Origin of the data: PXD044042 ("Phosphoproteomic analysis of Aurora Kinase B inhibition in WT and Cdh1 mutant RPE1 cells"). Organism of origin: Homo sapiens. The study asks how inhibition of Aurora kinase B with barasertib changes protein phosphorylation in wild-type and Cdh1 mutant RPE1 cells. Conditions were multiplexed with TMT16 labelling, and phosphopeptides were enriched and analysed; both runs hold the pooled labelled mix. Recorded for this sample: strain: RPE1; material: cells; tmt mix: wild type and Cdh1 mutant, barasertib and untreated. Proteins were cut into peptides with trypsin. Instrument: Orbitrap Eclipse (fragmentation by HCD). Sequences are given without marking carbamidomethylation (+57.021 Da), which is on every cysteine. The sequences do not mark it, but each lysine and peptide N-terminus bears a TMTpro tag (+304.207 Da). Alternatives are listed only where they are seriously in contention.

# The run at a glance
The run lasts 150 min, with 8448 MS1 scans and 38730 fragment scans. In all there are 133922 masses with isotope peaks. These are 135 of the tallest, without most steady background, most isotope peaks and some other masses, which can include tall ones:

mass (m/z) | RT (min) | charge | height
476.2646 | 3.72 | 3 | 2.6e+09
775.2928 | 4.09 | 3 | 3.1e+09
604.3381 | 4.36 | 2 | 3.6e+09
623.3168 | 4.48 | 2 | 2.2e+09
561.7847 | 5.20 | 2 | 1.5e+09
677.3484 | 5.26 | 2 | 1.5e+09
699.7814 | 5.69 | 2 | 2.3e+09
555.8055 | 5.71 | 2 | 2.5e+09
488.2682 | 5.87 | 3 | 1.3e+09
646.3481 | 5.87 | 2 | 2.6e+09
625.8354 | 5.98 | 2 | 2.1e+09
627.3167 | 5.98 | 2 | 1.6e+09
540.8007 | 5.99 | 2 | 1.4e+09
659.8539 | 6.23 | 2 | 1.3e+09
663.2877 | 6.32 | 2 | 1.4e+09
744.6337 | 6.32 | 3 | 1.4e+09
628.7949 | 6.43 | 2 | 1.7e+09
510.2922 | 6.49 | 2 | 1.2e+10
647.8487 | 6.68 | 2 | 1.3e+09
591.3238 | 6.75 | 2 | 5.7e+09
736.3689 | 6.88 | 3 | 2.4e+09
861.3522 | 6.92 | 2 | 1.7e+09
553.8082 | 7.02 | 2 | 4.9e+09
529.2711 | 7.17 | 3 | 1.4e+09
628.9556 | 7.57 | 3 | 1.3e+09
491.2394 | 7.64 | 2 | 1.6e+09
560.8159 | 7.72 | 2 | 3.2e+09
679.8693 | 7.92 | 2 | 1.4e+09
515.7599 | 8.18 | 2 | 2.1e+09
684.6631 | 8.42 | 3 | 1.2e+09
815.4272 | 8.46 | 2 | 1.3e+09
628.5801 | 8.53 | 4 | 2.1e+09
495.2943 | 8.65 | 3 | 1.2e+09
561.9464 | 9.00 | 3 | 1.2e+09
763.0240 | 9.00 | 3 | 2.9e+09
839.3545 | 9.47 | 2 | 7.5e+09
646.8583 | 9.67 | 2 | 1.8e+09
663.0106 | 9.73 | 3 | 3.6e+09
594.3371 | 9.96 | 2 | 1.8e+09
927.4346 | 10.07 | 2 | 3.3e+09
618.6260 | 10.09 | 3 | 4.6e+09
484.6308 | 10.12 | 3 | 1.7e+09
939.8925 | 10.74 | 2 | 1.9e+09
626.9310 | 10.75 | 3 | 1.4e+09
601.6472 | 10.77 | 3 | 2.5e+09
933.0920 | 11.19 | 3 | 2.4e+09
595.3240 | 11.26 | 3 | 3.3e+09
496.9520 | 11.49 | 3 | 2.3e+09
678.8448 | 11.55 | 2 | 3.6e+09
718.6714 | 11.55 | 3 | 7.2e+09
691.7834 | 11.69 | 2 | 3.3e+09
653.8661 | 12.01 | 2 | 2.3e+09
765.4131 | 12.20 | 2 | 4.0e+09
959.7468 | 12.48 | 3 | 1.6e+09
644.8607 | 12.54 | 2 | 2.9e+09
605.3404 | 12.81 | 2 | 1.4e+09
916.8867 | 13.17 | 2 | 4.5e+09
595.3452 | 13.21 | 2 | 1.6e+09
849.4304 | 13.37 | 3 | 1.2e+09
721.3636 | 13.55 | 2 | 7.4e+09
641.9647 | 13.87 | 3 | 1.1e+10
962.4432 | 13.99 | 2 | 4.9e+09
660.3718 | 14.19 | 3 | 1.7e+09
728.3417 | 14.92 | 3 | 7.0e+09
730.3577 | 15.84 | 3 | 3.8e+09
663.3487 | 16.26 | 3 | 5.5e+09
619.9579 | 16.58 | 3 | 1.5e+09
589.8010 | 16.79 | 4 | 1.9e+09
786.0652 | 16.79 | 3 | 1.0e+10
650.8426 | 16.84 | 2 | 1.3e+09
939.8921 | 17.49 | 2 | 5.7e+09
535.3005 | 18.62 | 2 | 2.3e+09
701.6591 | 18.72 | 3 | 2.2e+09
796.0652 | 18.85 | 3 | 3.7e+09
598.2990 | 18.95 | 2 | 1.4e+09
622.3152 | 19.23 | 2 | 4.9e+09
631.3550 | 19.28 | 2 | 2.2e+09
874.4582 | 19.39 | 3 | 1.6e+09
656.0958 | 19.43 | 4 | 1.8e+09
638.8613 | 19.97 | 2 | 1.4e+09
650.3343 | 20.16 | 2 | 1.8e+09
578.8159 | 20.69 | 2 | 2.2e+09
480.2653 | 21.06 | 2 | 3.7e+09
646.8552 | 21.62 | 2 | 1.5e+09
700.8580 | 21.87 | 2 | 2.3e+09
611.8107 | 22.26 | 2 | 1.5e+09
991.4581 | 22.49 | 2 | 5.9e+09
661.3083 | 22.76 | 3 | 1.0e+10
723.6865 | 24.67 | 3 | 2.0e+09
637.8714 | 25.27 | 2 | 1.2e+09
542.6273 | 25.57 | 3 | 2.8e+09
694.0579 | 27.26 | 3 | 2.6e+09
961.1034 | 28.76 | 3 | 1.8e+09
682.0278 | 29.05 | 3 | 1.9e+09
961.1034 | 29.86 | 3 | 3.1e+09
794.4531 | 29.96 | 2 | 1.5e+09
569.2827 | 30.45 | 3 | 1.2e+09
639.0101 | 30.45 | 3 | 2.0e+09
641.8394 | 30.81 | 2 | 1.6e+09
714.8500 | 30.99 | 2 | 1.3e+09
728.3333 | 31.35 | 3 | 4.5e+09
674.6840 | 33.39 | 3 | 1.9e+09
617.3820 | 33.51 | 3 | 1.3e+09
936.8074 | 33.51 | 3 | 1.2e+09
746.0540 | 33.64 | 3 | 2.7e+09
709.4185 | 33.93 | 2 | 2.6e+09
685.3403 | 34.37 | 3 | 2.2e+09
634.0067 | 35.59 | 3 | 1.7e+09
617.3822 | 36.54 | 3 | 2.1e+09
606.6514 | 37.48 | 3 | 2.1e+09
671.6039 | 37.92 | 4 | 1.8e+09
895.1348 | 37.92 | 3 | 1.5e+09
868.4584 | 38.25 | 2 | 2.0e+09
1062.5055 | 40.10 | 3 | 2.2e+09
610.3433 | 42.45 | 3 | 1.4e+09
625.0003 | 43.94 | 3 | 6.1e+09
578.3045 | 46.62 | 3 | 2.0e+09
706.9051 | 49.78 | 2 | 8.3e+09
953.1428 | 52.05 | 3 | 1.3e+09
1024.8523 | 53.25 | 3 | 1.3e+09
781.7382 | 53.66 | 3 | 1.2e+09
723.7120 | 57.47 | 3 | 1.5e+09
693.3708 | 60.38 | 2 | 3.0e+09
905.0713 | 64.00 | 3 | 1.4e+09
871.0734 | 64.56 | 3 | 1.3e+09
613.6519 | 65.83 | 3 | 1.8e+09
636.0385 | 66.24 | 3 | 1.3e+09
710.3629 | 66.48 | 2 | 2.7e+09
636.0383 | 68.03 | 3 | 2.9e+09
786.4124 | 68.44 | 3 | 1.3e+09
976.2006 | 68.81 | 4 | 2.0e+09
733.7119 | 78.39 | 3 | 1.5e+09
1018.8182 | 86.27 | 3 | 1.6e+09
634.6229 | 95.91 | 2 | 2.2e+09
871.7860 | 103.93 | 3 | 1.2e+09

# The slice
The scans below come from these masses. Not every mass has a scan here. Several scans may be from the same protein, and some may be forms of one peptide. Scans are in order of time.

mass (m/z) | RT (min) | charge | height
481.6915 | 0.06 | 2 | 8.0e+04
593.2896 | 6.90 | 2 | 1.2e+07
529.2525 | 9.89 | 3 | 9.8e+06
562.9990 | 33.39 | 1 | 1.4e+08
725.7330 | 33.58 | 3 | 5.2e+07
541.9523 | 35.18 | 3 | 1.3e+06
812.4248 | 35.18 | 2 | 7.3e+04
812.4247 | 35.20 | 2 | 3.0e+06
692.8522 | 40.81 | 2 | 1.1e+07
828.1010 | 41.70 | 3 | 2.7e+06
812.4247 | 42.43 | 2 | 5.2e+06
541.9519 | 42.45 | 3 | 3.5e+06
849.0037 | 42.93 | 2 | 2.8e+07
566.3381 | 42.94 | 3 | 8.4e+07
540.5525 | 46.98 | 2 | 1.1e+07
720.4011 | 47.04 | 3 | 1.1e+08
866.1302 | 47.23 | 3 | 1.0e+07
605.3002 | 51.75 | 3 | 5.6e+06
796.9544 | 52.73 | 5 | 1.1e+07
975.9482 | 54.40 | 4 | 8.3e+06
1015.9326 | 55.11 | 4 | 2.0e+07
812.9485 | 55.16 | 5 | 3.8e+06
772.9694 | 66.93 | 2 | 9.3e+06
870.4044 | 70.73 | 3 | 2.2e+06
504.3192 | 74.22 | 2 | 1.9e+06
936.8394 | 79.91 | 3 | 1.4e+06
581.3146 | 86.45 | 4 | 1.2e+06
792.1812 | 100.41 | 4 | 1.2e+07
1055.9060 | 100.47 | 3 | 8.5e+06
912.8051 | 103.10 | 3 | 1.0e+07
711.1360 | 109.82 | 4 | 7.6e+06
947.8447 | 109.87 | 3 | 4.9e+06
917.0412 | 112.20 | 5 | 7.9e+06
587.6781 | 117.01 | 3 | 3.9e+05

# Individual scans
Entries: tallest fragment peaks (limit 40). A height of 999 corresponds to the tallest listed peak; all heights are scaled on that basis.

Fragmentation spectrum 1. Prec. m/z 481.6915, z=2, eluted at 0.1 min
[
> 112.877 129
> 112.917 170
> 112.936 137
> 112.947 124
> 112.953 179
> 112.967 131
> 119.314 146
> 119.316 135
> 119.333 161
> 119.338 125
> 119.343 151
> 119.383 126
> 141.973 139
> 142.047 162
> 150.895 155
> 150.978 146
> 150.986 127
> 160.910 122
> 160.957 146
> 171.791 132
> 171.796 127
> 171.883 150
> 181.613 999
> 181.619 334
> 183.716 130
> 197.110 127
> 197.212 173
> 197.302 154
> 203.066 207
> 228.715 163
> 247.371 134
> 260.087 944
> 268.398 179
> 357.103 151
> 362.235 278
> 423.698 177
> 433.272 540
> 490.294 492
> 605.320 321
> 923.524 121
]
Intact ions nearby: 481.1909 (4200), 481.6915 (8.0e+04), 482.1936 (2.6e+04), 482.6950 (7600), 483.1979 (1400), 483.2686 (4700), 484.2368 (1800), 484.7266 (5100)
Possible sequences: none found

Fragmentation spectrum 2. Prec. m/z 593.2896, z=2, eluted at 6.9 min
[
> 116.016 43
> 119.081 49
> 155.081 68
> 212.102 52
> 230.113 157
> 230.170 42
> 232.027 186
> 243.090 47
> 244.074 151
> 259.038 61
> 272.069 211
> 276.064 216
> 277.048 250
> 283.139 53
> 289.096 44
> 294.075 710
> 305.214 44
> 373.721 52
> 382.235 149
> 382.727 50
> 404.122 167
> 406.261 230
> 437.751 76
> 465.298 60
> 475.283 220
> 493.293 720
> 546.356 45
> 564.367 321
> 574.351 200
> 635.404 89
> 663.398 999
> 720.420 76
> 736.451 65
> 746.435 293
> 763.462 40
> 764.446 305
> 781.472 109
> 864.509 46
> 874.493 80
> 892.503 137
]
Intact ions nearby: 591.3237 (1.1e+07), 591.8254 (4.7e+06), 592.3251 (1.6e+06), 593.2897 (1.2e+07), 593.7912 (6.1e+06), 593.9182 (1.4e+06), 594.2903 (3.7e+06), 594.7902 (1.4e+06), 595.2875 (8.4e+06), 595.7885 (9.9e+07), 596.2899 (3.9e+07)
Possible sequences: {"TSVATQCD": "99%"}
From: Death domain-associated protein 6 (DAXX, Q9UER7)
What each peak is: y2 at 294.075, b1 at 406.261, b2 at 493.293, b4 at 663.398, b5 at 764.446, b6 at 892.503, y2-H2O at 276.064, y3-H2O at 404.122, b2-H2O at 475.283, b3-H2O at 574.351, b5-H2O at 746.435, b6-H2O at 874.493, a2 at 465.298, a3 at 564.367, a4 at 635.404, a5 at 736.451, a6 at 864.509, int. TQ-H2O at 212.102, int. TQ at 230.113, int. QC at 289.096, tag ion at 305.214

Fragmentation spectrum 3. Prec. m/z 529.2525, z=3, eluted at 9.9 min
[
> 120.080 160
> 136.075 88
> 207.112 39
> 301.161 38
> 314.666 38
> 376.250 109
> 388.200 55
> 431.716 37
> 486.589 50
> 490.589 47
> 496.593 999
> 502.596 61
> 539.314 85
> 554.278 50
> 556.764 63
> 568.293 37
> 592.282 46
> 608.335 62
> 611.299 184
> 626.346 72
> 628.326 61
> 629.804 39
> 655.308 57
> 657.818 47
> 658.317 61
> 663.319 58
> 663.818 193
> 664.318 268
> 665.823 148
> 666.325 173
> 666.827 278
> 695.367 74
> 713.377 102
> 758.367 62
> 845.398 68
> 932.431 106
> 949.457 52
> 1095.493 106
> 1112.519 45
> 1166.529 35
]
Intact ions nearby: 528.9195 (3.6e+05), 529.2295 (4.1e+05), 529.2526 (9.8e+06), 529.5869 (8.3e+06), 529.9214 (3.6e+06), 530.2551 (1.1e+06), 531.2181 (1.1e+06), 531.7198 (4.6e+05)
Possible sequences: {"AYSSFGGGRGS[Phospho]R": "99%"}
From: Eukaryotic translation initiation factor 4H (EIF4H, Q15056)
What each peak is: b1 at 376.250, b2 at 539.314, b3 at 626.346, b4 at 713.377, y3-H3PO4 at 301.161, y7-H3PO4 at 628.326, y7-H3PO4++ at 314.666, y8-H3PO4++ at 388.200, y9-H3PO4++ at 431.716, y10-H3PO4 at 949.457, y11-H3PO4 at 1112.519, y11-H3PO4++ at 556.764, b3-H2O at 608.335, b4-H2O at 695.367, parent-H3PO4+++ at 496.593, Imm-F at 120.080, Imm-Y at 136.075

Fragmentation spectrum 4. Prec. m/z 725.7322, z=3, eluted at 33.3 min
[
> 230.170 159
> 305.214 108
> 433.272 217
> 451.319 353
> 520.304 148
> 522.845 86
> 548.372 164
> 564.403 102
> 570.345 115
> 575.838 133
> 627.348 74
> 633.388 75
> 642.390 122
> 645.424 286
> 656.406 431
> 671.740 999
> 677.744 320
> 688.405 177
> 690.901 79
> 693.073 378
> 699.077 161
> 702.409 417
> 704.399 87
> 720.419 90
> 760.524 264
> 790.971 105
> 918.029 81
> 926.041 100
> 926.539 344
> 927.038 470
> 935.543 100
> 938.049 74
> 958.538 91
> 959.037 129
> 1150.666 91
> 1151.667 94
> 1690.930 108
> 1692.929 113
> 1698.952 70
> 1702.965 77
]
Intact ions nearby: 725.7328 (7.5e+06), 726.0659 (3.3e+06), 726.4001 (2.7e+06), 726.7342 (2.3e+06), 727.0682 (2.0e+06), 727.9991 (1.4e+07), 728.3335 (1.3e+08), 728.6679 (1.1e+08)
Possible sequences: {"QSLS[Phospho]PM[Oxidation]SQRPVLK": "95%", "QSLSPM[Oxidation]S[Phospho]QRPVLK": "5%"}
The fragments leave the site open.
From: Protein diaphanous homolog 3 (DIAPH3, Q9NSV4)
What each peak is, taking the likeliest candidate: y1 at 451.319, y2 at 564.403, y4 at 760.524, y6++ at 522.845, y9++ at 688.405, b1 at 433.272, b2 at 520.304, b3 at 633.388, y9-CH4SO++ at 656.406, b4-H3PO4 at 702.409, parent-H3PO4+++ at 693.073, parent-CH4SO+++ at 704.399, tag ion at 305.214

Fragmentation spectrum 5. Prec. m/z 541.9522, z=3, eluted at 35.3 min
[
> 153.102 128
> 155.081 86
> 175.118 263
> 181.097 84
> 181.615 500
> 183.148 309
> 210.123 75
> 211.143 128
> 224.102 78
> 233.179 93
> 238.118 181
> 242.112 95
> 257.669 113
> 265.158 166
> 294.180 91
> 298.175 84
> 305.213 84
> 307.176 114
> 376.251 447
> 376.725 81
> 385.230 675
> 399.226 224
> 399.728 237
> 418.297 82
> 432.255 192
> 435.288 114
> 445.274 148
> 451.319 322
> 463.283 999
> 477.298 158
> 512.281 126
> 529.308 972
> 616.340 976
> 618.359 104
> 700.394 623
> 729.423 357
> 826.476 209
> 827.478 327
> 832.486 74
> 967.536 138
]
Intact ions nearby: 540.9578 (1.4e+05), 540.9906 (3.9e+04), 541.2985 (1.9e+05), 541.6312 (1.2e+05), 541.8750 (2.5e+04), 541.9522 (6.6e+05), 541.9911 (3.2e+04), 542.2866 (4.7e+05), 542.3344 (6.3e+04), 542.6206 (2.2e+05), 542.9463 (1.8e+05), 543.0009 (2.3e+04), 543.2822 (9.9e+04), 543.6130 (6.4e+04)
Possible sequences: {"ASPGT[Phospho]PLSPGSLR": "95%"}
From: Solute carrier organic anion transporter family member 4A1 (SLCO4A1, Q96BD0)
What each peak is: y1 at 175.118, y4 at 432.255, y5 at 529.308, y5++ at 265.158, y6 at 616.340, y7 at 729.423, y8 at 826.476, b1 at 376.251, b2 at 463.283, y5-NH3 at 512.281, b2-H2O at 445.274, b5-H3PO4 at 700.394, a2 at 435.288, int. PG at 155.081, int. PL-CO at 183.148, int. PL at 211.143, int. SPG-H2O at 224.102, int. SPG at 242.112, int. PLS at 298.175, tag ion at 305.213

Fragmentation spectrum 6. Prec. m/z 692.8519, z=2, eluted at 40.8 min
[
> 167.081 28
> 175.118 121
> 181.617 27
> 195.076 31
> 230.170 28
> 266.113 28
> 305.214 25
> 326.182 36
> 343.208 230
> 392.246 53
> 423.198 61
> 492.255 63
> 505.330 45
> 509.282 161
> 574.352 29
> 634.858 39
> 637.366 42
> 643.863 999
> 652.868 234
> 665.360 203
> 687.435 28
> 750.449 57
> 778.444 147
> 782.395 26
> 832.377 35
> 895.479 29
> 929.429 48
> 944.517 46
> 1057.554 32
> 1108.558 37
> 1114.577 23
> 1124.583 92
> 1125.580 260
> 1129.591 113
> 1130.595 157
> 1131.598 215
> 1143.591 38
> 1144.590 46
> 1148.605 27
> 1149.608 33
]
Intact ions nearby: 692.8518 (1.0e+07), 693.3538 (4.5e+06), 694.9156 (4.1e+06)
Possible sequences: {"SLCIPS[Phospho]PAR": "99%"}
From: Death domain-associated protein 6 (DAXX, Q9UER7)
What each peak is: y1 at 175.118, y3 at 343.208, b1 at 392.246, b2 at 505.330, b3 at 665.360, b4 at 778.444, y3-NH3 at 326.182, y5-H3PO4 at 509.282, y7-H3PO4 at 782.395, y8-H3PO4 at 895.479, b6-H3PO4 at 944.517, a3 at 637.366, a4 at 750.449, parent-H3PO4++ at 643.863, tag ion at 305.214

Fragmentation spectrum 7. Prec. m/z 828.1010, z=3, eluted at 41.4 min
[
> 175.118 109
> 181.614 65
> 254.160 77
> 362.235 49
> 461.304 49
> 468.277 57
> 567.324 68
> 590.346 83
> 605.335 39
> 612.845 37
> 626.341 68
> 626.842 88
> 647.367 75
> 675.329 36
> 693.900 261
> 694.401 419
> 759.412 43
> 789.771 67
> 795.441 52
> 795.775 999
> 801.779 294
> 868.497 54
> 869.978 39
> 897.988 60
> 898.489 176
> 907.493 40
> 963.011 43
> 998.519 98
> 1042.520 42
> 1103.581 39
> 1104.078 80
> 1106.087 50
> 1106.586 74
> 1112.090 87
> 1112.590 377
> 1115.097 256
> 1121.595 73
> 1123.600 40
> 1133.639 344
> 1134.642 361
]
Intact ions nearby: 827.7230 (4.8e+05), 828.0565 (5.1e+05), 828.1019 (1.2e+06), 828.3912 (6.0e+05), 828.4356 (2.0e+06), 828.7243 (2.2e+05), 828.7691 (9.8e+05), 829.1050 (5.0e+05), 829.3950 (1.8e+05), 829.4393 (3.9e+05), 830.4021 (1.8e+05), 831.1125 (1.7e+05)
Possible sequences: {"GVEGPQGS[Phospho]PRPPAPIQQLNR": "90%"}
From: Zinc finger protein 462 (ZNF462, Q96JM2)
What each peak is: y1 at 175.118, y7 at 868.497, y10 at 1133.639, y10++ at 567.324, y12++ at 693.900, b1 at 362.235, b2 at 461.304, b3 at 590.346, b4 at 647.367, b10++ at 675.329, y17-H3PO4++ at 897.988, b8-H3PO4 at 998.519, b10-H3PO4++ at 626.341, parent-H3PO4+++ at 795.441, b10-H3PO4++ iso1 at 626.842, y12++ iso1 at 694.401, y10 iso1 at 1134.642

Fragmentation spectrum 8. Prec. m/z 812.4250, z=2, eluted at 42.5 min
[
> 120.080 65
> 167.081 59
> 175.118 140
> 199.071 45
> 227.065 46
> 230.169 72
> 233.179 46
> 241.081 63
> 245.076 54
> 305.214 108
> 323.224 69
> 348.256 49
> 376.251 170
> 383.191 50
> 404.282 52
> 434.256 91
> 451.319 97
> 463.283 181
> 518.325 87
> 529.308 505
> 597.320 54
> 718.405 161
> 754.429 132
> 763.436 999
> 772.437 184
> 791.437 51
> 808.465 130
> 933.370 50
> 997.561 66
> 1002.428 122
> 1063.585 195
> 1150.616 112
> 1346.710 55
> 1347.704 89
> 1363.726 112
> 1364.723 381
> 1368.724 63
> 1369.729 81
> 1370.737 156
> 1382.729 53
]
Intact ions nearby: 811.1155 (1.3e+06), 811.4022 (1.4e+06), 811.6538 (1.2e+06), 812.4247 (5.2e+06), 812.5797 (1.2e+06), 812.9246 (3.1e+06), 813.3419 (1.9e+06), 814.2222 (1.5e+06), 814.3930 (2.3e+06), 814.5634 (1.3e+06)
Same neutral mass as scan 5, at another charge, but 7 min later. A modification may sit on another residue here, which would move the fragments between the two sites. Recurring here: that scan's b1, b2, y1 and y5.
Possible sequences: {"ASPGTPLS[Phospho]PGSLR": "90%"}
From: Solute carrier organic anion transporter family member 4A1 (SLCO4A1, Q96BD0)
What each peak is: y1 at 175.118, y5 at 529.308, b1 at 376.251, b2 at 463.283, b5 at 718.405, y8-H3PO4 at 808.465, y11-H3PO4 at 1063.585, y12-H3PO4 at 1150.616, b8-H3PO4 at 997.561, a1 at 348.256, parent-H3PO4++ at 763.436, tag ion at 305.214

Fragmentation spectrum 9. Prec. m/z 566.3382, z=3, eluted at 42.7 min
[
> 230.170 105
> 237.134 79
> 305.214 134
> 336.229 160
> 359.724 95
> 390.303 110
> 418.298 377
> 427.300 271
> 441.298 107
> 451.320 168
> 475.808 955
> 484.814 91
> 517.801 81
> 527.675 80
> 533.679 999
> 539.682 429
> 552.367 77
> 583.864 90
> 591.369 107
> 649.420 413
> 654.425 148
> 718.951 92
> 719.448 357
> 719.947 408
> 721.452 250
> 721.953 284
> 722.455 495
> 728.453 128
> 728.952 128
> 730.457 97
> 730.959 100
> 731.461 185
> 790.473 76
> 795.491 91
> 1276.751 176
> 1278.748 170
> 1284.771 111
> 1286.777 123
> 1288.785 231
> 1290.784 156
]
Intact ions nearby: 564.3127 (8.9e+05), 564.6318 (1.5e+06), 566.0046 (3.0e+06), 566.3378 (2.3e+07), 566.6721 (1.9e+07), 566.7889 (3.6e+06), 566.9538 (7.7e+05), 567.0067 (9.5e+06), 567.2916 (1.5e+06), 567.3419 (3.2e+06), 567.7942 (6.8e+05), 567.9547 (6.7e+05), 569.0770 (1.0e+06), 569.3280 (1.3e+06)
Possible sequences: {"IPRPLS[Phospho]PTK": "90%", "LPRPLS[Phospho]PTK": "5%"}
These differ only by I and L, which have the same mass.
From: Apoptosis-stimulating of p53 protein 2 (TP53BP2, Q13625) (or a close relative)
What each peak is, taking the likeliest candidate: y1 at 451.320, y2 at 552.367, y3 at 649.420, b1 at 418.298, b3++ at 336.229, b5++ at 441.298, y4-H3PO4++ at 359.724, y8-H3PO4++ at 591.369, b3-NH3 at 654.425, b6-H3PO4++ at 475.808, a1 at 390.303, parent-H3PO4+++ at 533.679, tag ion at 305.214

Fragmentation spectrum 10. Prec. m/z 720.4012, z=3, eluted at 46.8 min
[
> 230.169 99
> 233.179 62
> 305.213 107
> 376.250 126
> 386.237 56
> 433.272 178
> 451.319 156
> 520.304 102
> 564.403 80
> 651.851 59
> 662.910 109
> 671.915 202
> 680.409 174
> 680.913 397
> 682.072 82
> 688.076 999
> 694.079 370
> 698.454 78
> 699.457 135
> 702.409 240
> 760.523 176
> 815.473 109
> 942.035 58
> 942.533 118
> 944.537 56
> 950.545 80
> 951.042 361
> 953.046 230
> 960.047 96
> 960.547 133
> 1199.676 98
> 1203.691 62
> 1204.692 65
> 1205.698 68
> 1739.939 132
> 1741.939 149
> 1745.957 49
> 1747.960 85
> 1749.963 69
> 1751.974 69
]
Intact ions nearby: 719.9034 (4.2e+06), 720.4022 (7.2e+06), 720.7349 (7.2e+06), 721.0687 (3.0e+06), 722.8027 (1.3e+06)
Against scan 4, this peptide measures about 15.99 Da lighter. Recurring here: that scan's b1, b2, y1, y2 and y4. Shifted by that mass, divided by the ion's charge: scan 4's y9++ to 680.409.
Possible sequences: {"QSLS[Phospho]PMSQRPVLK": "98%"}
From: Protein diaphanous homolog 3 (DIAPH3, Q9NSV4)
What each peak is: y1 at 451.319, y2 at 564.403, y4 at 760.523, y9++ at 680.409, b1 at 433.272, b2 at 520.304, b4-H3PO4 at 702.409, tag ion at 305.213

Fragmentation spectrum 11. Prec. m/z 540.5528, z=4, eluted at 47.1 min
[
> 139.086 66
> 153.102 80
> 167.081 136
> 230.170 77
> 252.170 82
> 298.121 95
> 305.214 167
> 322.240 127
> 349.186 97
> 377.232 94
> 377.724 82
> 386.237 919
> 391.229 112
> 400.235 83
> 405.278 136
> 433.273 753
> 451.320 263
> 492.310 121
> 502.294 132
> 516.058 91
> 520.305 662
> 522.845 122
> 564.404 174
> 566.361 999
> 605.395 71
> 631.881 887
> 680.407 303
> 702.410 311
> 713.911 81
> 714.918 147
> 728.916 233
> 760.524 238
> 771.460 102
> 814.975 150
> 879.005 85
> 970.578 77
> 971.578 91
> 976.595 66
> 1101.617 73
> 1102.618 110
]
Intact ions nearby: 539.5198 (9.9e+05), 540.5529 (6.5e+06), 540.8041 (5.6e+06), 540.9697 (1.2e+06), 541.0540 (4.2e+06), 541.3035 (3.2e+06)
Same neutral mass as scan 10, in a different charge state and at about the same time. Shared peaks include scan 10's b1, b2, y1, y2, y4 and y9++.
Possible sequences: {"QSLS[Phospho]PMSQRPVLK": "99%"}
From: Protein diaphanous homolog 3 (DIAPH3, Q9NSV4)
What each peak is: y1 at 451.320, y2 at 564.404, y4 at 760.524, y6++ at 522.845, y7++ at 566.361, y8++ at 631.881, y9++ at 680.407, b1 at 433.273, b2 at 520.305, y10-H3PO4++ at 714.918, y11-H3PO4++ at 771.460, y12-H3PO4++ at 814.975, b2-H2O at 502.294, b4-H3PO4 at 702.410, a1 at 405.278, a2 at 492.310, a3 at 605.395, parent-H3PO4++++ at 516.058, tag ion at 305.214

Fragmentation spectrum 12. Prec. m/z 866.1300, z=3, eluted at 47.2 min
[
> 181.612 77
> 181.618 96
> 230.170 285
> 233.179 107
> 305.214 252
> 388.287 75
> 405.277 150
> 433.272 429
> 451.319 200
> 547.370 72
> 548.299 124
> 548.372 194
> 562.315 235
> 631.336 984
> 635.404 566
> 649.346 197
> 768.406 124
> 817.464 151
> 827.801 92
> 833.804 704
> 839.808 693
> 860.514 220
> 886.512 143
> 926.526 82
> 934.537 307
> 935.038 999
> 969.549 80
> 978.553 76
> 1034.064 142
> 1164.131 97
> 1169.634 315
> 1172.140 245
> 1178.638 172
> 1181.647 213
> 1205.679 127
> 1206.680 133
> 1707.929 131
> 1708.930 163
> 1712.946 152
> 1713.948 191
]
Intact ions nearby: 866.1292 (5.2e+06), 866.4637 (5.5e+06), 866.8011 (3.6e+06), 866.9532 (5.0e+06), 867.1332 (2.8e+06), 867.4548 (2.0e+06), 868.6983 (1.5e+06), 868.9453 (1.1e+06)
Possible sequences: {"QES[Phospho]PPAAAVRPFTPQPSK": "90%"}
From: Apoptosis-stimulating of p53 protein 2 (TP53BP2, Q13625)
What each peak is: y1 at 451.319, y3 at 635.404, y5 at 860.514, y8 at 1205.679, y15++ at 934.537, b1 at 433.272, b2 at 562.315, b3-H3PO4 at 631.336, a1 at 405.277, tag ion at 305.214, y8 iso1 at 1206.680

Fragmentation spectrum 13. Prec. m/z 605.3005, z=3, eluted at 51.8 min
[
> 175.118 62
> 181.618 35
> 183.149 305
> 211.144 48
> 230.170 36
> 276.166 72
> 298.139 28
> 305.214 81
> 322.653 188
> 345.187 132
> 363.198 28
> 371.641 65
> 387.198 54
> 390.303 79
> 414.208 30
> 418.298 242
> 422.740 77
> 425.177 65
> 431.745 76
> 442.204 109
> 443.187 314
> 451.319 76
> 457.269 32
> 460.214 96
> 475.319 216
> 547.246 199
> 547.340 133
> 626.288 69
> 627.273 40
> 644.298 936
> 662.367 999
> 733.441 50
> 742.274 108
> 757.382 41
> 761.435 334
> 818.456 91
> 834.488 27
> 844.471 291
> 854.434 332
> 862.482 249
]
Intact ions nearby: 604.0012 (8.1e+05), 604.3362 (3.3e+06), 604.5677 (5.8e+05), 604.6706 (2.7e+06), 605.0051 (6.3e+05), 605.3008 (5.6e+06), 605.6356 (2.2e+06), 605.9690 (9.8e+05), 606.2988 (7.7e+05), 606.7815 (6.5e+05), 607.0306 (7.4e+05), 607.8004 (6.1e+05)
Possible sequences: {"IEDVTPIPSDS[Phospho]TR": "70%", "IEDVTPIPS[Phospho]DSTR": "20%", "IEDVTPIPSDST[Phospho]R": "5%"}
The fragments leave the site open.
From: Small ribosomal subunit protein uS11 (RPS14, P62263)
What each peak is, taking the likeliest candidate: y1 at 175.118, y2 at 276.166, y6 at 742.274, y6++ at 371.641, b1 at 418.298, b2 at 547.340, b3 at 662.367, b4 at 761.435, b5 at 862.482, y3-H3PO4 at 345.187, y4-H3PO4 at 460.214, y5-H3PO4 at 547.246, y6-H3PO4 at 644.298, y6-H3PO4++ at 322.653, y7-H3PO4 at 757.382, y8-H3PO4 at 854.434, b5-H2O at 844.471, a1 at 390.303, a4 at 733.441, a5 at 834.488, int. PI-CO at 183.149, int. PI at 211.144, tag ion at 305.214

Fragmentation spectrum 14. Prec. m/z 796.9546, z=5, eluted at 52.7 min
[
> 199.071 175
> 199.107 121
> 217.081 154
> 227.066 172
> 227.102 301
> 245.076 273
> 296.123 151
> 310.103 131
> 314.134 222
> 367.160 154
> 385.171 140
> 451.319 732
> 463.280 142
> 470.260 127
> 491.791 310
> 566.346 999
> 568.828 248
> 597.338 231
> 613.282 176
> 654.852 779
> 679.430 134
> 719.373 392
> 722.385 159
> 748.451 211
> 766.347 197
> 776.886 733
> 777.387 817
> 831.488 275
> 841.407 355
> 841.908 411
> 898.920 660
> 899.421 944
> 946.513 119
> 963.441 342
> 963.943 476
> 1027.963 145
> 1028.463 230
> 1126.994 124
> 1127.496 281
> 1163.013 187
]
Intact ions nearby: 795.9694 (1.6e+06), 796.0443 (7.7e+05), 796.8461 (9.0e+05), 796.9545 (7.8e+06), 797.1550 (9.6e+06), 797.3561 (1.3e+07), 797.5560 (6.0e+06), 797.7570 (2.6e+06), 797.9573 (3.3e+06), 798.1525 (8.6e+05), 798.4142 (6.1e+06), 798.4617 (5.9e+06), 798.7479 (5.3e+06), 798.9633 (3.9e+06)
Possible sequences: {"GARPPAAGPGGDEDEDEEDT[Phospho]APESALDTS[Phospho]LDK": "40%", "GARPPAAGPGGDEDEDEEDTAPES[Phospho]ALDTS[Phospho]LDK": "25%", "GARPPAAGPGGDEDEDEEDTAPESALDT[Phospho]S[Phospho]LDK": "20%"}
The fragments leave the site open.
From: Inverted formin-2 (INF2, Q27J81)
What each peak is, taking the likeliest candidate: y1 at 451.319, y2 at 566.346, y3 at 679.430, b7++ at 463.280, b8++ at 491.791, b10++ at 568.828, b11++ at 597.338, b12++ at 654.852, b13++ at 719.373, b14++ at 776.886, b15++ at 841.407, b16++ at 898.920, b17++ at 963.441, b18++ at 1027.963, y4-H3PO4 at 748.451, b20-H3PO4++ at 1126.994, int. ES-H2O at 199.071, int. PE-CO at 199.107, int. ES at 217.081, int. DE-H2O at 227.066, int. PE at 227.102, int. DE at 245.076, int. PES-H2O at 296.123, int. PES at 314.134, int. APES at 385.171, int. PESALD at 613.282, b14++ iso1 at 777.387, b15++ iso1 at 841.908, b16++ iso1 at 899.421, b17++ iso1 at 963.943, b18++ iso1 at 1028.463, b20-H3PO4++ iso1 at 1127.496

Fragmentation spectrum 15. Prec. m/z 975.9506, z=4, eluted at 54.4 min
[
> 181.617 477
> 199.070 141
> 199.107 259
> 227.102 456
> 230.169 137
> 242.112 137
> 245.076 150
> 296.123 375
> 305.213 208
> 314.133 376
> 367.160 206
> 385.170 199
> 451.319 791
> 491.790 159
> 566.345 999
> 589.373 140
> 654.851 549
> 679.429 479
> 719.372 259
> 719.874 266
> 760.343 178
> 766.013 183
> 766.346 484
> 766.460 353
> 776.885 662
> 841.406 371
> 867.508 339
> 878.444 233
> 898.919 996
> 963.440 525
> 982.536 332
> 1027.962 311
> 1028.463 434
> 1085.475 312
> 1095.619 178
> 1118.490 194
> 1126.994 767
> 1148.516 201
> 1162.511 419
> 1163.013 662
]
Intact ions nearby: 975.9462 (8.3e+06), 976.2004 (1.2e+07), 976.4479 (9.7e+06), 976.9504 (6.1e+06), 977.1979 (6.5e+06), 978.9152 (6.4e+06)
Possible sequences: {"GARPPAAGPGGDEDEDEEDT[Phospho]APESALDTSLDK": "95%", "GARPPAAGPGGDEDEDEEDTAPES[Phospho]ALDTSLDK": "5%"}
The fragments leave the site open.
From: Inverted formin-2 (INF2, Q27J81)
What each peak is, taking the likeliest candidate: y1 at 451.319, y2 at 566.345, y3 at 679.429, y4 at 766.460, y5 at 867.508, y6 at 982.536, y7 at 1095.619, b3 at 589.373, b8++ at 491.790, b12++ at 654.851, b13++ at 719.372, b14++ at 776.885, b15++ at 841.406, b16++ at 898.919, b17++ at 963.440, b18++ at 1027.962, b19++ at 1085.475, b20-H3PO4++ at 1126.994, b21-H3PO4++ at 1162.511, int. PE-CO at 199.107, int. PE at 227.102, int. DE at 245.076, int. PES-H2O at 296.123, int. PES at 314.133, int. APES at 385.170, tag ion at 305.213, b13++ iso1 at 719.874, b18++ iso1 at 1028.463, b21-H3PO4++ iso1 at 1163.013

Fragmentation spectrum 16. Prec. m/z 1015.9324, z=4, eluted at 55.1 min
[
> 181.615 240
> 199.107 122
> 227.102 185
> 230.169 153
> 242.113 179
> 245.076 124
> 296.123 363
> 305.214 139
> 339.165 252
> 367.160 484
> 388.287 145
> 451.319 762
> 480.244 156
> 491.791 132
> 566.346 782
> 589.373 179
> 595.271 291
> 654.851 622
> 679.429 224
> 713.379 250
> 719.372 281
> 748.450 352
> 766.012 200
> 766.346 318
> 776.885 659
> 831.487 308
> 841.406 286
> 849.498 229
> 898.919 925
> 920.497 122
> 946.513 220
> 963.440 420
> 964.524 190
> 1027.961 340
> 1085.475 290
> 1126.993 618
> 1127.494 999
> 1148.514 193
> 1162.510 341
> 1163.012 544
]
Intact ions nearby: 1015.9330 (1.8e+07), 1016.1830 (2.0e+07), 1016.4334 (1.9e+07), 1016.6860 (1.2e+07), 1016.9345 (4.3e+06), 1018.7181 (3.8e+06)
Against scan 15, the neutral mass is about 159.93 Da heavier. Recurring here: scan 15's b15++, b16++, b17++, b18++, b19++, y1, y2 and y3.
Possible sequences: {"GARPPAAGPGGDEDEDEEDT[Phospho]APES[Phospho]ALDTS[Phospho]LDK": "90%", "GARPPAAGPGGDEDEDEEDT[Phospho]APES[Phospho]ALDT[Phospho]SLDK": "5%"}
The fragments leave the site open.
From: Inverted formin-2 (INF2, Q27J81)
What each peak is, taking the likeliest candidate: y1 at 451.319, y2 at 566.346, y3 at 679.429, b3 at 589.373, b8++ at 491.791, b12++ at 654.851, b13++ at 719.372, b14++ at 776.885, b15++ at 841.406, b16++ at 898.919, b17++ at 963.440, b18++ at 1027.961, b19++ at 1085.475, y4-H3PO4 at 748.450, y5-H3PO4 at 849.498, y6-H3PO4 at 964.524, b20-H3PO4++ at 1126.993, b21-H3PO4++ at 1162.510, int. PE-CO at 199.107, int. PE at 227.102, int. DE at 245.076, tag ion at 305.214, b20-H3PO4++ iso1 at 1127.494, b21-H3PO4++ iso1 at 1163.012

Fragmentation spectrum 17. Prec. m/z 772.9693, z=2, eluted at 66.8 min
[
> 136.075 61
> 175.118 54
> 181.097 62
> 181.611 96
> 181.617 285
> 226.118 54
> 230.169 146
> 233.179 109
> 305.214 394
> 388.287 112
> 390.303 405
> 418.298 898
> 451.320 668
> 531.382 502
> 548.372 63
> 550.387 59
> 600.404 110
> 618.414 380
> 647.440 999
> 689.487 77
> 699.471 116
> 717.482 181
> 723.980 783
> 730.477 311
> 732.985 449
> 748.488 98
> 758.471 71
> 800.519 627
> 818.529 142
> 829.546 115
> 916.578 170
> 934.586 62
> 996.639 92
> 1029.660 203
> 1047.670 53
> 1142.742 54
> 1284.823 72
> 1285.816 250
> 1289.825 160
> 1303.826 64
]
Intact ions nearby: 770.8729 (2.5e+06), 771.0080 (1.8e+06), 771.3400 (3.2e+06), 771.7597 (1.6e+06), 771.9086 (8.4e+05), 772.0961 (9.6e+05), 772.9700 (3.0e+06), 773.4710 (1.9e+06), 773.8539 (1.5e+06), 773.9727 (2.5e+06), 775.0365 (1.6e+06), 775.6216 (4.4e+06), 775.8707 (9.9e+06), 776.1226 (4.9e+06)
Possible sequences: {"IISVT[Phospho]PVK": "99%"}
From: Sister chromatid cohesion protein PDS5 homolog A (PDS5A, Q29RF7)
What each peak is: y1 at 451.320, y2 at 550.387, y3 at 647.440, b1 at 418.298, b2 at 531.382, b3 at 618.414, b4 at 717.482, y4-H3PO4 at 730.477, y5-H3PO4 at 829.546, y6-H3PO4 at 916.578, y7-H3PO4 at 1029.660, b3-H2O at 600.404, b4-H2O at 699.471, b5-H3PO4 at 800.519, b7-H3PO4 at 996.639, a1 at 390.303, a4 at 689.487, parent-H3PO4++ at 723.980, tag ion at 305.214

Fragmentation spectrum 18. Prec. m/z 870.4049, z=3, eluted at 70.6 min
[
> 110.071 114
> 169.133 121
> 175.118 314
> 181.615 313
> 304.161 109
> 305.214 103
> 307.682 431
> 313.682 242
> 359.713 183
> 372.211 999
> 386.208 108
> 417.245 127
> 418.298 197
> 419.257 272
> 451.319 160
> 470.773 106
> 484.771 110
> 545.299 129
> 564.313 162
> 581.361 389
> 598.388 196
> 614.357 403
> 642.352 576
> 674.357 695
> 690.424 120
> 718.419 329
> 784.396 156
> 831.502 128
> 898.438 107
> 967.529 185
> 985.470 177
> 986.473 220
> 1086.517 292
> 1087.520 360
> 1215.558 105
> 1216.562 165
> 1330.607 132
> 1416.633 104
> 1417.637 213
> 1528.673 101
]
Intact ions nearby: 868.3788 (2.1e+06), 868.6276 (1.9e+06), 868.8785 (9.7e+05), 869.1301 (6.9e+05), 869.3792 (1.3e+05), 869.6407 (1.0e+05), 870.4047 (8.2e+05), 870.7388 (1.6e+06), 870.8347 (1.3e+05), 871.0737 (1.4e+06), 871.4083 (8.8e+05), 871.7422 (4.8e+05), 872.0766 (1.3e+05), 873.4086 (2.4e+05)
Possible sequences: unidentified

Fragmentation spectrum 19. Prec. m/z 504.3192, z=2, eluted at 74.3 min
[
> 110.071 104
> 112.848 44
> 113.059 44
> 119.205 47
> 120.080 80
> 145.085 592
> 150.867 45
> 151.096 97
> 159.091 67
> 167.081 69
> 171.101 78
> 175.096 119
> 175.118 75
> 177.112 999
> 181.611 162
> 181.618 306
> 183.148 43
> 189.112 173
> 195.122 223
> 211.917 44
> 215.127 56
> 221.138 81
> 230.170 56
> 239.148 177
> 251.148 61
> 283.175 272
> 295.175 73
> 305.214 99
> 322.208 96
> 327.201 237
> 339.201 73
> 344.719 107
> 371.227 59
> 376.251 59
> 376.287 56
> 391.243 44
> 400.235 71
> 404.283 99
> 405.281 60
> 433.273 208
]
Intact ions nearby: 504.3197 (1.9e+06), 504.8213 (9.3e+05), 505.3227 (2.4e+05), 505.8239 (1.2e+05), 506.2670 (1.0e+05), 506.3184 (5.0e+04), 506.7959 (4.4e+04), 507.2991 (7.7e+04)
Possible sequences: no peptide assigned

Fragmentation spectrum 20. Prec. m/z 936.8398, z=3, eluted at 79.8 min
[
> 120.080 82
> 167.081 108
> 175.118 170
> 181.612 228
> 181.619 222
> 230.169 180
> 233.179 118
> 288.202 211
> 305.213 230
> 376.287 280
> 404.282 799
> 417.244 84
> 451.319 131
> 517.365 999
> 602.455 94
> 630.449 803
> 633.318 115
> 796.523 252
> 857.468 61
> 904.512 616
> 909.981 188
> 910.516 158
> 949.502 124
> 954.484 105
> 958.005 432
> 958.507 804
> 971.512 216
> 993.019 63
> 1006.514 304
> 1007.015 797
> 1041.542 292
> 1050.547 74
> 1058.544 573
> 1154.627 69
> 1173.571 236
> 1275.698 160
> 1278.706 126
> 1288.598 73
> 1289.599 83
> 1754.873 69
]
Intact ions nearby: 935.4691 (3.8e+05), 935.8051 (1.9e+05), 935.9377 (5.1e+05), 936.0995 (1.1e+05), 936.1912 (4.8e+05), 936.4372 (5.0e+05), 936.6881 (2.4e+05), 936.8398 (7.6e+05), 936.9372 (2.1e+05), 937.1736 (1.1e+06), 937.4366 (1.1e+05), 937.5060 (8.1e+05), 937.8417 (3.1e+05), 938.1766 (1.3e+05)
Possible sequences: {"VIIPS[Phospho]PPKDDSPQLSEELR": "99%"}
From: Zinc finger protein 462 (ZNF462, Q96JM2)
What each peak is: y1 at 175.118, y2 at 288.202, y3 at 417.244, y5 at 633.318, y8 at 971.512, y9 at 1058.544, y10 at 1173.571, y11 at 1288.598, y14++ at 958.005, b1 at 404.282, b2 at 517.365, b3 at 630.449, y8-NH3 at 954.484, b5-H3PO4 at 796.523, a1 at 376.287, a3 at 602.455, int. PPKDD at 857.468, tag ion at 305.213, y14++ iso1 at 958.507, y11 iso1 at 1289.599

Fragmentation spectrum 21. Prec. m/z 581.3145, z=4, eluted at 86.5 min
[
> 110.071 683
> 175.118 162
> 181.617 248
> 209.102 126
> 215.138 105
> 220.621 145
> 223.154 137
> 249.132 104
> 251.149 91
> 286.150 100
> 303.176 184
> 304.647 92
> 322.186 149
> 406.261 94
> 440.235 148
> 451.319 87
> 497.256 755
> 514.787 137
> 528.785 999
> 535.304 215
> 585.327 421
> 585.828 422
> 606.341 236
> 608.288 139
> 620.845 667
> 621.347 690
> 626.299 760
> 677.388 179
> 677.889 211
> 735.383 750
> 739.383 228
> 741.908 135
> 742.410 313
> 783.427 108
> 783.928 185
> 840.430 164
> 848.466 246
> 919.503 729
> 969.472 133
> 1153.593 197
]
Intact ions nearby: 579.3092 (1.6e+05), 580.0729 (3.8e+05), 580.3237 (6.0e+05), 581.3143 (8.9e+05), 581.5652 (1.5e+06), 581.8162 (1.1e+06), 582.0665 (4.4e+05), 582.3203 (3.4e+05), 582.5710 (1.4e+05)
Possible sequences: {"TEAEIAHIALETLEGHQR": "99%"}
From: Flotillin-1 (FLOT1, O75955)
What each peak is: y1 at 175.118, y2 at 303.176, y3 at 440.235, y3++ at 220.621, y4 at 497.256, y4++ at 249.132, y5 at 626.299, y6 at 739.383, y7 at 840.430, y8 at 969.472, y10 at 1153.593, b1 at 406.261, b2 at 535.304, b3 at 606.341, b4 at 735.383, b5 at 848.466, b6 at 919.503, b7++ at 528.785, b8++ at 585.327, b9++ at 620.845, b10++ at 677.388, b11++ at 741.908, y2-NH3 at 286.150, y5-H2O at 608.288, y5-H2O++ at 304.647, b12-H2O++ at 783.427, int. AH at 209.102, int. TL at 215.138, int. HI-CO at 223.154, int. HI at 251.149, int. IAH at 322.186, Imm-H at 110.071, b8++ iso1 at 585.828, b9++ iso1 at 621.347, b10++ iso1 at 677.889, b12-H2O++ iso1 at 783.928

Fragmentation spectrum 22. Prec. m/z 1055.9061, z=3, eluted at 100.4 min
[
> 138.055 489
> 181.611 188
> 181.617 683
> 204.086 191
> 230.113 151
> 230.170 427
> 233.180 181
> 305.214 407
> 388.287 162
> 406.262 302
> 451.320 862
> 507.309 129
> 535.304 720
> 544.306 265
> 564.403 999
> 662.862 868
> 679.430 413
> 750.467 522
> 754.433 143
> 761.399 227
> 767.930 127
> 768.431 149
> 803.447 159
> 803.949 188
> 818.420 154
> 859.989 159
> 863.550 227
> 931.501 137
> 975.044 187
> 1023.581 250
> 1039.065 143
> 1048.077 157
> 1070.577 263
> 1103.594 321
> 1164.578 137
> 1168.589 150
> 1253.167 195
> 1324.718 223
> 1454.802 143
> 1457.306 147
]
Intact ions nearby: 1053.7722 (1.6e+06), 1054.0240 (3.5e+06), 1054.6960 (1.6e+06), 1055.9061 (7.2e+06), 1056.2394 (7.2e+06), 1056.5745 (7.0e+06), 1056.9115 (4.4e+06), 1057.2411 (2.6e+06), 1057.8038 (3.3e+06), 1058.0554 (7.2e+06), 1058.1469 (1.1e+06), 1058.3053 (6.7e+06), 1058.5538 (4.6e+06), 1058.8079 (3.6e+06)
Possible sequences: {"TEPEGLRPAS[Phospho]PLALTQEQLADLK": "99%"}
From: Isoform 2 of Zinc finger protein GLI2 (GLI2, P10070-2)
What each peak is: y1 at 451.320, y2 at 564.403, y3 at 679.430, y4 at 750.467, y5 at 863.550, b1 at 406.262, b2 at 535.304, b4 at 761.399, b5 at 818.420, b6 at 931.501, b7++ at 544.306, b7-NH3 at 1070.577, b10-H3PO4 at 1324.718, b10-H3PO4++ at 662.862, b12-H3PO4++ at 767.930, b13-H3PO4++ at 803.447, b14-H3PO4++ at 859.989, b17-H3PO4++ at 1039.065, a2 at 507.309, int. TQ at 230.113, tag ion at 305.214, b12-H3PO4++ iso1 at 768.431, b13-H3PO4++ iso1 at 803.949

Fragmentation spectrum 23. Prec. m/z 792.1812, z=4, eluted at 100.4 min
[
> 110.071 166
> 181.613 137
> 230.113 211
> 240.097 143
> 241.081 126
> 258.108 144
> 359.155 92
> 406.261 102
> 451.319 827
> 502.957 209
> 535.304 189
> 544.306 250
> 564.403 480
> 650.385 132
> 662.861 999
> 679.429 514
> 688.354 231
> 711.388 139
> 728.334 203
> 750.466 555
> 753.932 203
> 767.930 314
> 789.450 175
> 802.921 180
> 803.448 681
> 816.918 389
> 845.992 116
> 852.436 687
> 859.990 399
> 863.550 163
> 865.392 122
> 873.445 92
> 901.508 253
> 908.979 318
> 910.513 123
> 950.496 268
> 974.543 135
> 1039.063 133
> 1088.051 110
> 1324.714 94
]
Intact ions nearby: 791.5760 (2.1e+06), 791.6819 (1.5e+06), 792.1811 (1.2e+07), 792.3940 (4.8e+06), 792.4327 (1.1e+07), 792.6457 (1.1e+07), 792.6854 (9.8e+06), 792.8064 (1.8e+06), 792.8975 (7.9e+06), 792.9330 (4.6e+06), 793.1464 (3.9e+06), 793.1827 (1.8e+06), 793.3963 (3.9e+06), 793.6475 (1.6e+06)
The same neutral mass as scan 22, at another charge and at about the same time. Shared peaks include that scan's b1, b2, b7++, y1, y2, y3, y4 and y5.
Possible sequences: {"TEPEGLRPAS[Phospho]PLALTQEQLADLK": "99%"}
From: Isoform 2 of Zinc finger protein GLI2 (GLI2, P10070-2)
What each peak is: y1 at 451.319, y2 at 564.403, y3 at 679.429, y4 at 750.466, y5 at 863.550, b1 at 406.261, b2 at 535.304, b7++ at 544.306, b12++ at 816.918, b13++ at 852.436, b14++ at 908.979, b17++ at 1088.051, b10-H3PO4 at 1324.714, b10-H3PO4++ at 662.861, b11-H3PO4++ at 711.388, b12-H3PO4++ at 767.930, b13-H3PO4++ at 803.448, b14-H3PO4++ at 859.990, b15-H3PO4++ at 910.513, b15-H2O++ at 950.496, b16-H3PO4++ at 974.543, b17-H3PO4++ at 1039.063, int. TQ at 230.113, int. QE-H2O at 240.097, int. QE at 258.108, int. TQE at 359.155

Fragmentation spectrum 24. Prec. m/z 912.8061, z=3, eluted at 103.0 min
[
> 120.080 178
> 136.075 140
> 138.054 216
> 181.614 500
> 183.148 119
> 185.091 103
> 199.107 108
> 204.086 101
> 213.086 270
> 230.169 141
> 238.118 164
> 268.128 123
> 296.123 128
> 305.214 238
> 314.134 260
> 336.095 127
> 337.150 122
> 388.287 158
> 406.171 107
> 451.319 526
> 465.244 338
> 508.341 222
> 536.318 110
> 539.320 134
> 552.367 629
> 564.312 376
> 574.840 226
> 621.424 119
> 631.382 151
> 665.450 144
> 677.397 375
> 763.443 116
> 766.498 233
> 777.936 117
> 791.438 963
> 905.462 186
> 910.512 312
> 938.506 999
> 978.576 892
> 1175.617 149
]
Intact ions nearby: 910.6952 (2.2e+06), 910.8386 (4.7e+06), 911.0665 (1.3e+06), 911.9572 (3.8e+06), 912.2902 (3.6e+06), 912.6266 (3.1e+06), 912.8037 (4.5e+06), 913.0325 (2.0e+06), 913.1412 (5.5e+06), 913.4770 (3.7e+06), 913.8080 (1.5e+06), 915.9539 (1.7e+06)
Possible sequences: {"CVLNFPAS[Phospho]PTSSIPDTLTK": "90%"}
From: DENN domain-containing protein 2A (DENND2A, Q9ULE3)
What each peak is: y1 at 451.319, y2 at 552.367, y3 at 665.450, y4 at 766.498, y6 at 978.576, b1 at 465.244, b2 at 564.312, b3 at 677.397, b4 at 791.438, b5 at 938.506, b8-H3PO4 at 1175.617, a2 at 536.318, a4 at 763.443, a5 at 910.512, int. PD-CO at 185.091, int. PT at 199.107, int. PD at 213.086, int. PDT-H2O at 296.123, int. PDT at 314.134, int. PAS[Phospho] at 336.095, Imm-F at 120.080, tag ion at 305.214

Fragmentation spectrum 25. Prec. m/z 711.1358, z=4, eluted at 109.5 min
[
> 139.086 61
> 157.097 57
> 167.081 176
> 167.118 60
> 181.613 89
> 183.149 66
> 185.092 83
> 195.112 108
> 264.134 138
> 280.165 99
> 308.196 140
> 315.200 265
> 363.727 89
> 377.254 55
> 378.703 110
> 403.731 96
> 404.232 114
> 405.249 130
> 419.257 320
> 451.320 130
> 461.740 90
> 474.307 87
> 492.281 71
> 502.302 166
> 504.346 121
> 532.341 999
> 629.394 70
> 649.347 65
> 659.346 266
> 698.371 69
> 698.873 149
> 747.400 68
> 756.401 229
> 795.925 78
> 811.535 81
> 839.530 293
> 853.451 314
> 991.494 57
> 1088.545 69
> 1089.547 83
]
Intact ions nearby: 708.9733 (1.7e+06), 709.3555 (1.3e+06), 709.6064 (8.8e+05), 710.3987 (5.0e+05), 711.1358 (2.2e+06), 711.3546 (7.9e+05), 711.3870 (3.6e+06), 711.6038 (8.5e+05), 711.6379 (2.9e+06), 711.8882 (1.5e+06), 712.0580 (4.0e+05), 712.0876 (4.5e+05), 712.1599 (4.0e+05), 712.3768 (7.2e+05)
Possible sequences: {"NLPPLPSLPPPPLPSS[Phospho]PPPSSVNR": "85%", "other": "15%"}
From: DENN domain-containing protein 2A (DENND2A, Q9ULE3)
What each peak is: y6 at 659.346, y7 at 756.401, y7++ at 378.703, y8 at 853.451, b1 at 419.257, b2 at 532.341, b3 at 629.394, b5 at 839.530, y9-H3PO4++ at 461.740, a2 at 504.346, a5 at 811.535, int. PS-CO at 157.097, int. PS-H2O at 167.081, int. PP-CO at 167.118, int. PS at 185.092, int. PP at 195.112, int. LPP at 308.196, int. PPLP at 405.249, int. PPLPS at 492.281, int. PPPPL at 502.302

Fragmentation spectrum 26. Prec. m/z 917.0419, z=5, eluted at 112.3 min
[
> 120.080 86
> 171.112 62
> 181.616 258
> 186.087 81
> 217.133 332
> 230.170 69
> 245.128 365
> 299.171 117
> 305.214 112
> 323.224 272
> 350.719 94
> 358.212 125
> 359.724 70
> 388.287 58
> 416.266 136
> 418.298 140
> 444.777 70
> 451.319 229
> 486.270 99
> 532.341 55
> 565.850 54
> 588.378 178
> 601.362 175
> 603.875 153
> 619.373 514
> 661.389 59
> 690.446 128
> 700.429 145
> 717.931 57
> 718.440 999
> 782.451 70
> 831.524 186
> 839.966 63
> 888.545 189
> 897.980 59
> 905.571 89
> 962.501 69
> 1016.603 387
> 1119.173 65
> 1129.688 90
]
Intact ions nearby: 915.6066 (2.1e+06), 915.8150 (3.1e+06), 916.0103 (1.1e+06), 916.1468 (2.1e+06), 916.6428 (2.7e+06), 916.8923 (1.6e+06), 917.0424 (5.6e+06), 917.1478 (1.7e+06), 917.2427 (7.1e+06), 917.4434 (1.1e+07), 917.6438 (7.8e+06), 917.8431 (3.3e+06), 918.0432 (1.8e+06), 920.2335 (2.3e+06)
Possible sequences: unassigned

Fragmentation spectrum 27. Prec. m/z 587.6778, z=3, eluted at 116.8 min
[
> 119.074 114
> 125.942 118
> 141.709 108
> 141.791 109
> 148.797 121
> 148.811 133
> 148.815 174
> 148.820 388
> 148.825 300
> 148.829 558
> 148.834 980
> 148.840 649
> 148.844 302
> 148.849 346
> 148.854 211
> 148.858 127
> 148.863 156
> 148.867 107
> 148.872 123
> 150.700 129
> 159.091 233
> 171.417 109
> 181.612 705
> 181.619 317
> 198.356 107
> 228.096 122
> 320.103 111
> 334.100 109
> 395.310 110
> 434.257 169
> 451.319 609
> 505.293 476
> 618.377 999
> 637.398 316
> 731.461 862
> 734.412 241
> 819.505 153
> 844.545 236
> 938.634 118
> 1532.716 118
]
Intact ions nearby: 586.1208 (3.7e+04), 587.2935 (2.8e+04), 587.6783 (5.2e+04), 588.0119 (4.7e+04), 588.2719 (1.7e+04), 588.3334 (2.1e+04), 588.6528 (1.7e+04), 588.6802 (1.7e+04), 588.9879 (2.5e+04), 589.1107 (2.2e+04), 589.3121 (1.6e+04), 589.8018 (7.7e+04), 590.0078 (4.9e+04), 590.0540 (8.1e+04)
Possible sequences: {"EALLLLS[Phospho]WK": "99%"}
From: Dipeptidyl peptidase 9 (DPP9, Q86TI2)
What each peak is: y1 at 451.319, y2 at 637.398, b1 at 434.257, b2 at 505.293, b3 at 618.377, b4 at 731.461, b5 at 844.545, y4-H3PO4 at 819.505, Imm-W at 159.091

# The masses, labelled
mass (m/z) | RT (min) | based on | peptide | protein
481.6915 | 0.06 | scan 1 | unknown | -
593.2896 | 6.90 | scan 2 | TSVATQCD | DAXX
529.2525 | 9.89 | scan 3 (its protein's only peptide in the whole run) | AYSSFGGGRGS[Phospho]R | EIF4H (rests on one peptide)
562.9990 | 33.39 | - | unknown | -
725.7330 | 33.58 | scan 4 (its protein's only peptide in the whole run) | QSLS[Phospho]PM[Oxidation]SQRPVLK (site uncertain) | DIAPH3 (rests on one peptide)
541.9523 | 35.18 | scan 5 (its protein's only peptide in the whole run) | ASPGT[Phospho]PLSPGSLR | SLCO4A1 (rests on one peptide)
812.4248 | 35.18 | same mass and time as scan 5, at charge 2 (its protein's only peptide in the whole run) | ASPGT[Phospho]PLSPGSLR | SLCO4A1 (rests on one peptide)
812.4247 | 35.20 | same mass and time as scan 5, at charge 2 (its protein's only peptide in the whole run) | ASPGT[Phospho]PLSPGSLR | SLCO4A1 (rests on one peptide)
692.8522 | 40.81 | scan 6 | SLCIPS[Phospho]PAR | DAXX
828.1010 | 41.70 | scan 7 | GVEGPQGS[Phospho]PRPPAPIQQLNR | ZNF462
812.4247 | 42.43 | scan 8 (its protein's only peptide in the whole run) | ASPGTPLS[Phospho]PGSLR | SLCO4A1 (rests on one peptide)
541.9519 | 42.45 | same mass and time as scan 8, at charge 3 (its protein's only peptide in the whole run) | ASPGTPLS[Phospho]PGSLR | SLCO4A1 (rests on one peptide)
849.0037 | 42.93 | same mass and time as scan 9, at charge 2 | IPRPLS[Phospho]PTK | TP53BP2 (or a close relative)
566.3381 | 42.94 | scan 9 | IPRPLS[Phospho]PTK | TP53BP2 (or a close relative)
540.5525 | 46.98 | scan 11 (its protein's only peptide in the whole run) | QSLS[Phospho]PMSQRPVLK | DIAPH3 (rests on one peptide)
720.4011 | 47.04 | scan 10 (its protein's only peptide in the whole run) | QSLS[Phospho]PMSQRPVLK | DIAPH3 (rests on one peptide)
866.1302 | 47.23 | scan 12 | QES[Phospho]PPAAAVRPFTPQPSK | TP53BP2
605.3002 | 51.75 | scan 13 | IEDVTPIPSDS[Phospho]TR (site uncertain) | RPS14
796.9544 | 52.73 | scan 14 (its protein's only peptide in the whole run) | GARPPAAGPGGDEDEDEEDT[Phospho]APESALDTS[Phospho]LDK (site uncertain) | INF2 (rests on one peptide)
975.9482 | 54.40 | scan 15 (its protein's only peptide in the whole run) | GARPPAAGPGGDEDEDEEDT[Phospho]APESALDTSLDK (site uncertain) | INF2 (rests on one peptide)
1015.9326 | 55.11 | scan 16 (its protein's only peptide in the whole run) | GARPPAAGPGGDEDEDEEDT[Phospho]APES[Phospho]ALDTS[Phospho]LDK (site uncertain) | INF2 (rests on one peptide)
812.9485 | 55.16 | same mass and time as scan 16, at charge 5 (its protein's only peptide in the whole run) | GARPPAAGPGGDEDEDEEDT[Phospho]APES[Phospho]ALDTS[Phospho]LDK (site uncertain) | INF2 (rests on one peptide)
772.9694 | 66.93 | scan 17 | IISVT[Phospho]PVK | PDS5A
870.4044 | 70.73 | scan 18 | unknown | -
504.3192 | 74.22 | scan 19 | unknown | -
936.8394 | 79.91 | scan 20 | VIIPS[Phospho]PPKDDSPQLSEELR | ZNF462
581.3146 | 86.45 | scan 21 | TEAEIAHIALETLEGHQR | FLOT1
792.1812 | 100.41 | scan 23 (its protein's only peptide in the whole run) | TEPEGLRPAS[Phospho]PLALTQEQLADLK | GLI2 (rests on one peptide)
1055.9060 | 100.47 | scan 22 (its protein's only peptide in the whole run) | TEPEGLRPAS[Phospho]PLALTQEQLADLK | GLI2 (rests on one peptide)
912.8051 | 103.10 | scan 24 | CVLNFPAS[Phospho]PTSSIPDTLTK | DENND2A
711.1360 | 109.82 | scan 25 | NLPPLPSLPPPPLPSS[Phospho]PPPSSVNR | DENND2A
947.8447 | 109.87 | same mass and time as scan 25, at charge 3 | NLPPLPSLPPPPLPSS[Phospho]PPPSSVNR | DENND2A
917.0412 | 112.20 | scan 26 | unknown | -
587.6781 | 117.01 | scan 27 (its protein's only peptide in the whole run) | EALLLLS[Phospho]WK | DPP9 (rests on one peptide)

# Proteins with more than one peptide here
- Scans 2 and 6: 2 peptides of Death domain-associated protein 6 (DAXX, Q9UER7). These scans cover residues 697-705 and 722-729 of its 740 residues.
- Scans 7 and 20: 2 peptides of Zinc finger protein 462 (ZNF462, Q96JM2). These scans cover residues 1159-1178 and 1743-1761 of its 2506 residues.
- Scans 9 and 12: 2 peptides of Apoptosis-stimulating of p53 protein 2 (TP53BP2, Q13625). These scans cover residues 574-591 and 693-701 of its 1128 residues. 1 of the peptides could also come from a close relative.
- Scans 24 and 25: 2 peptides of DENN domain-containing protein 2A (DENND2A, Q9ULE3). These scans cover residues 295-318 and 397-415 of its 1009 residues.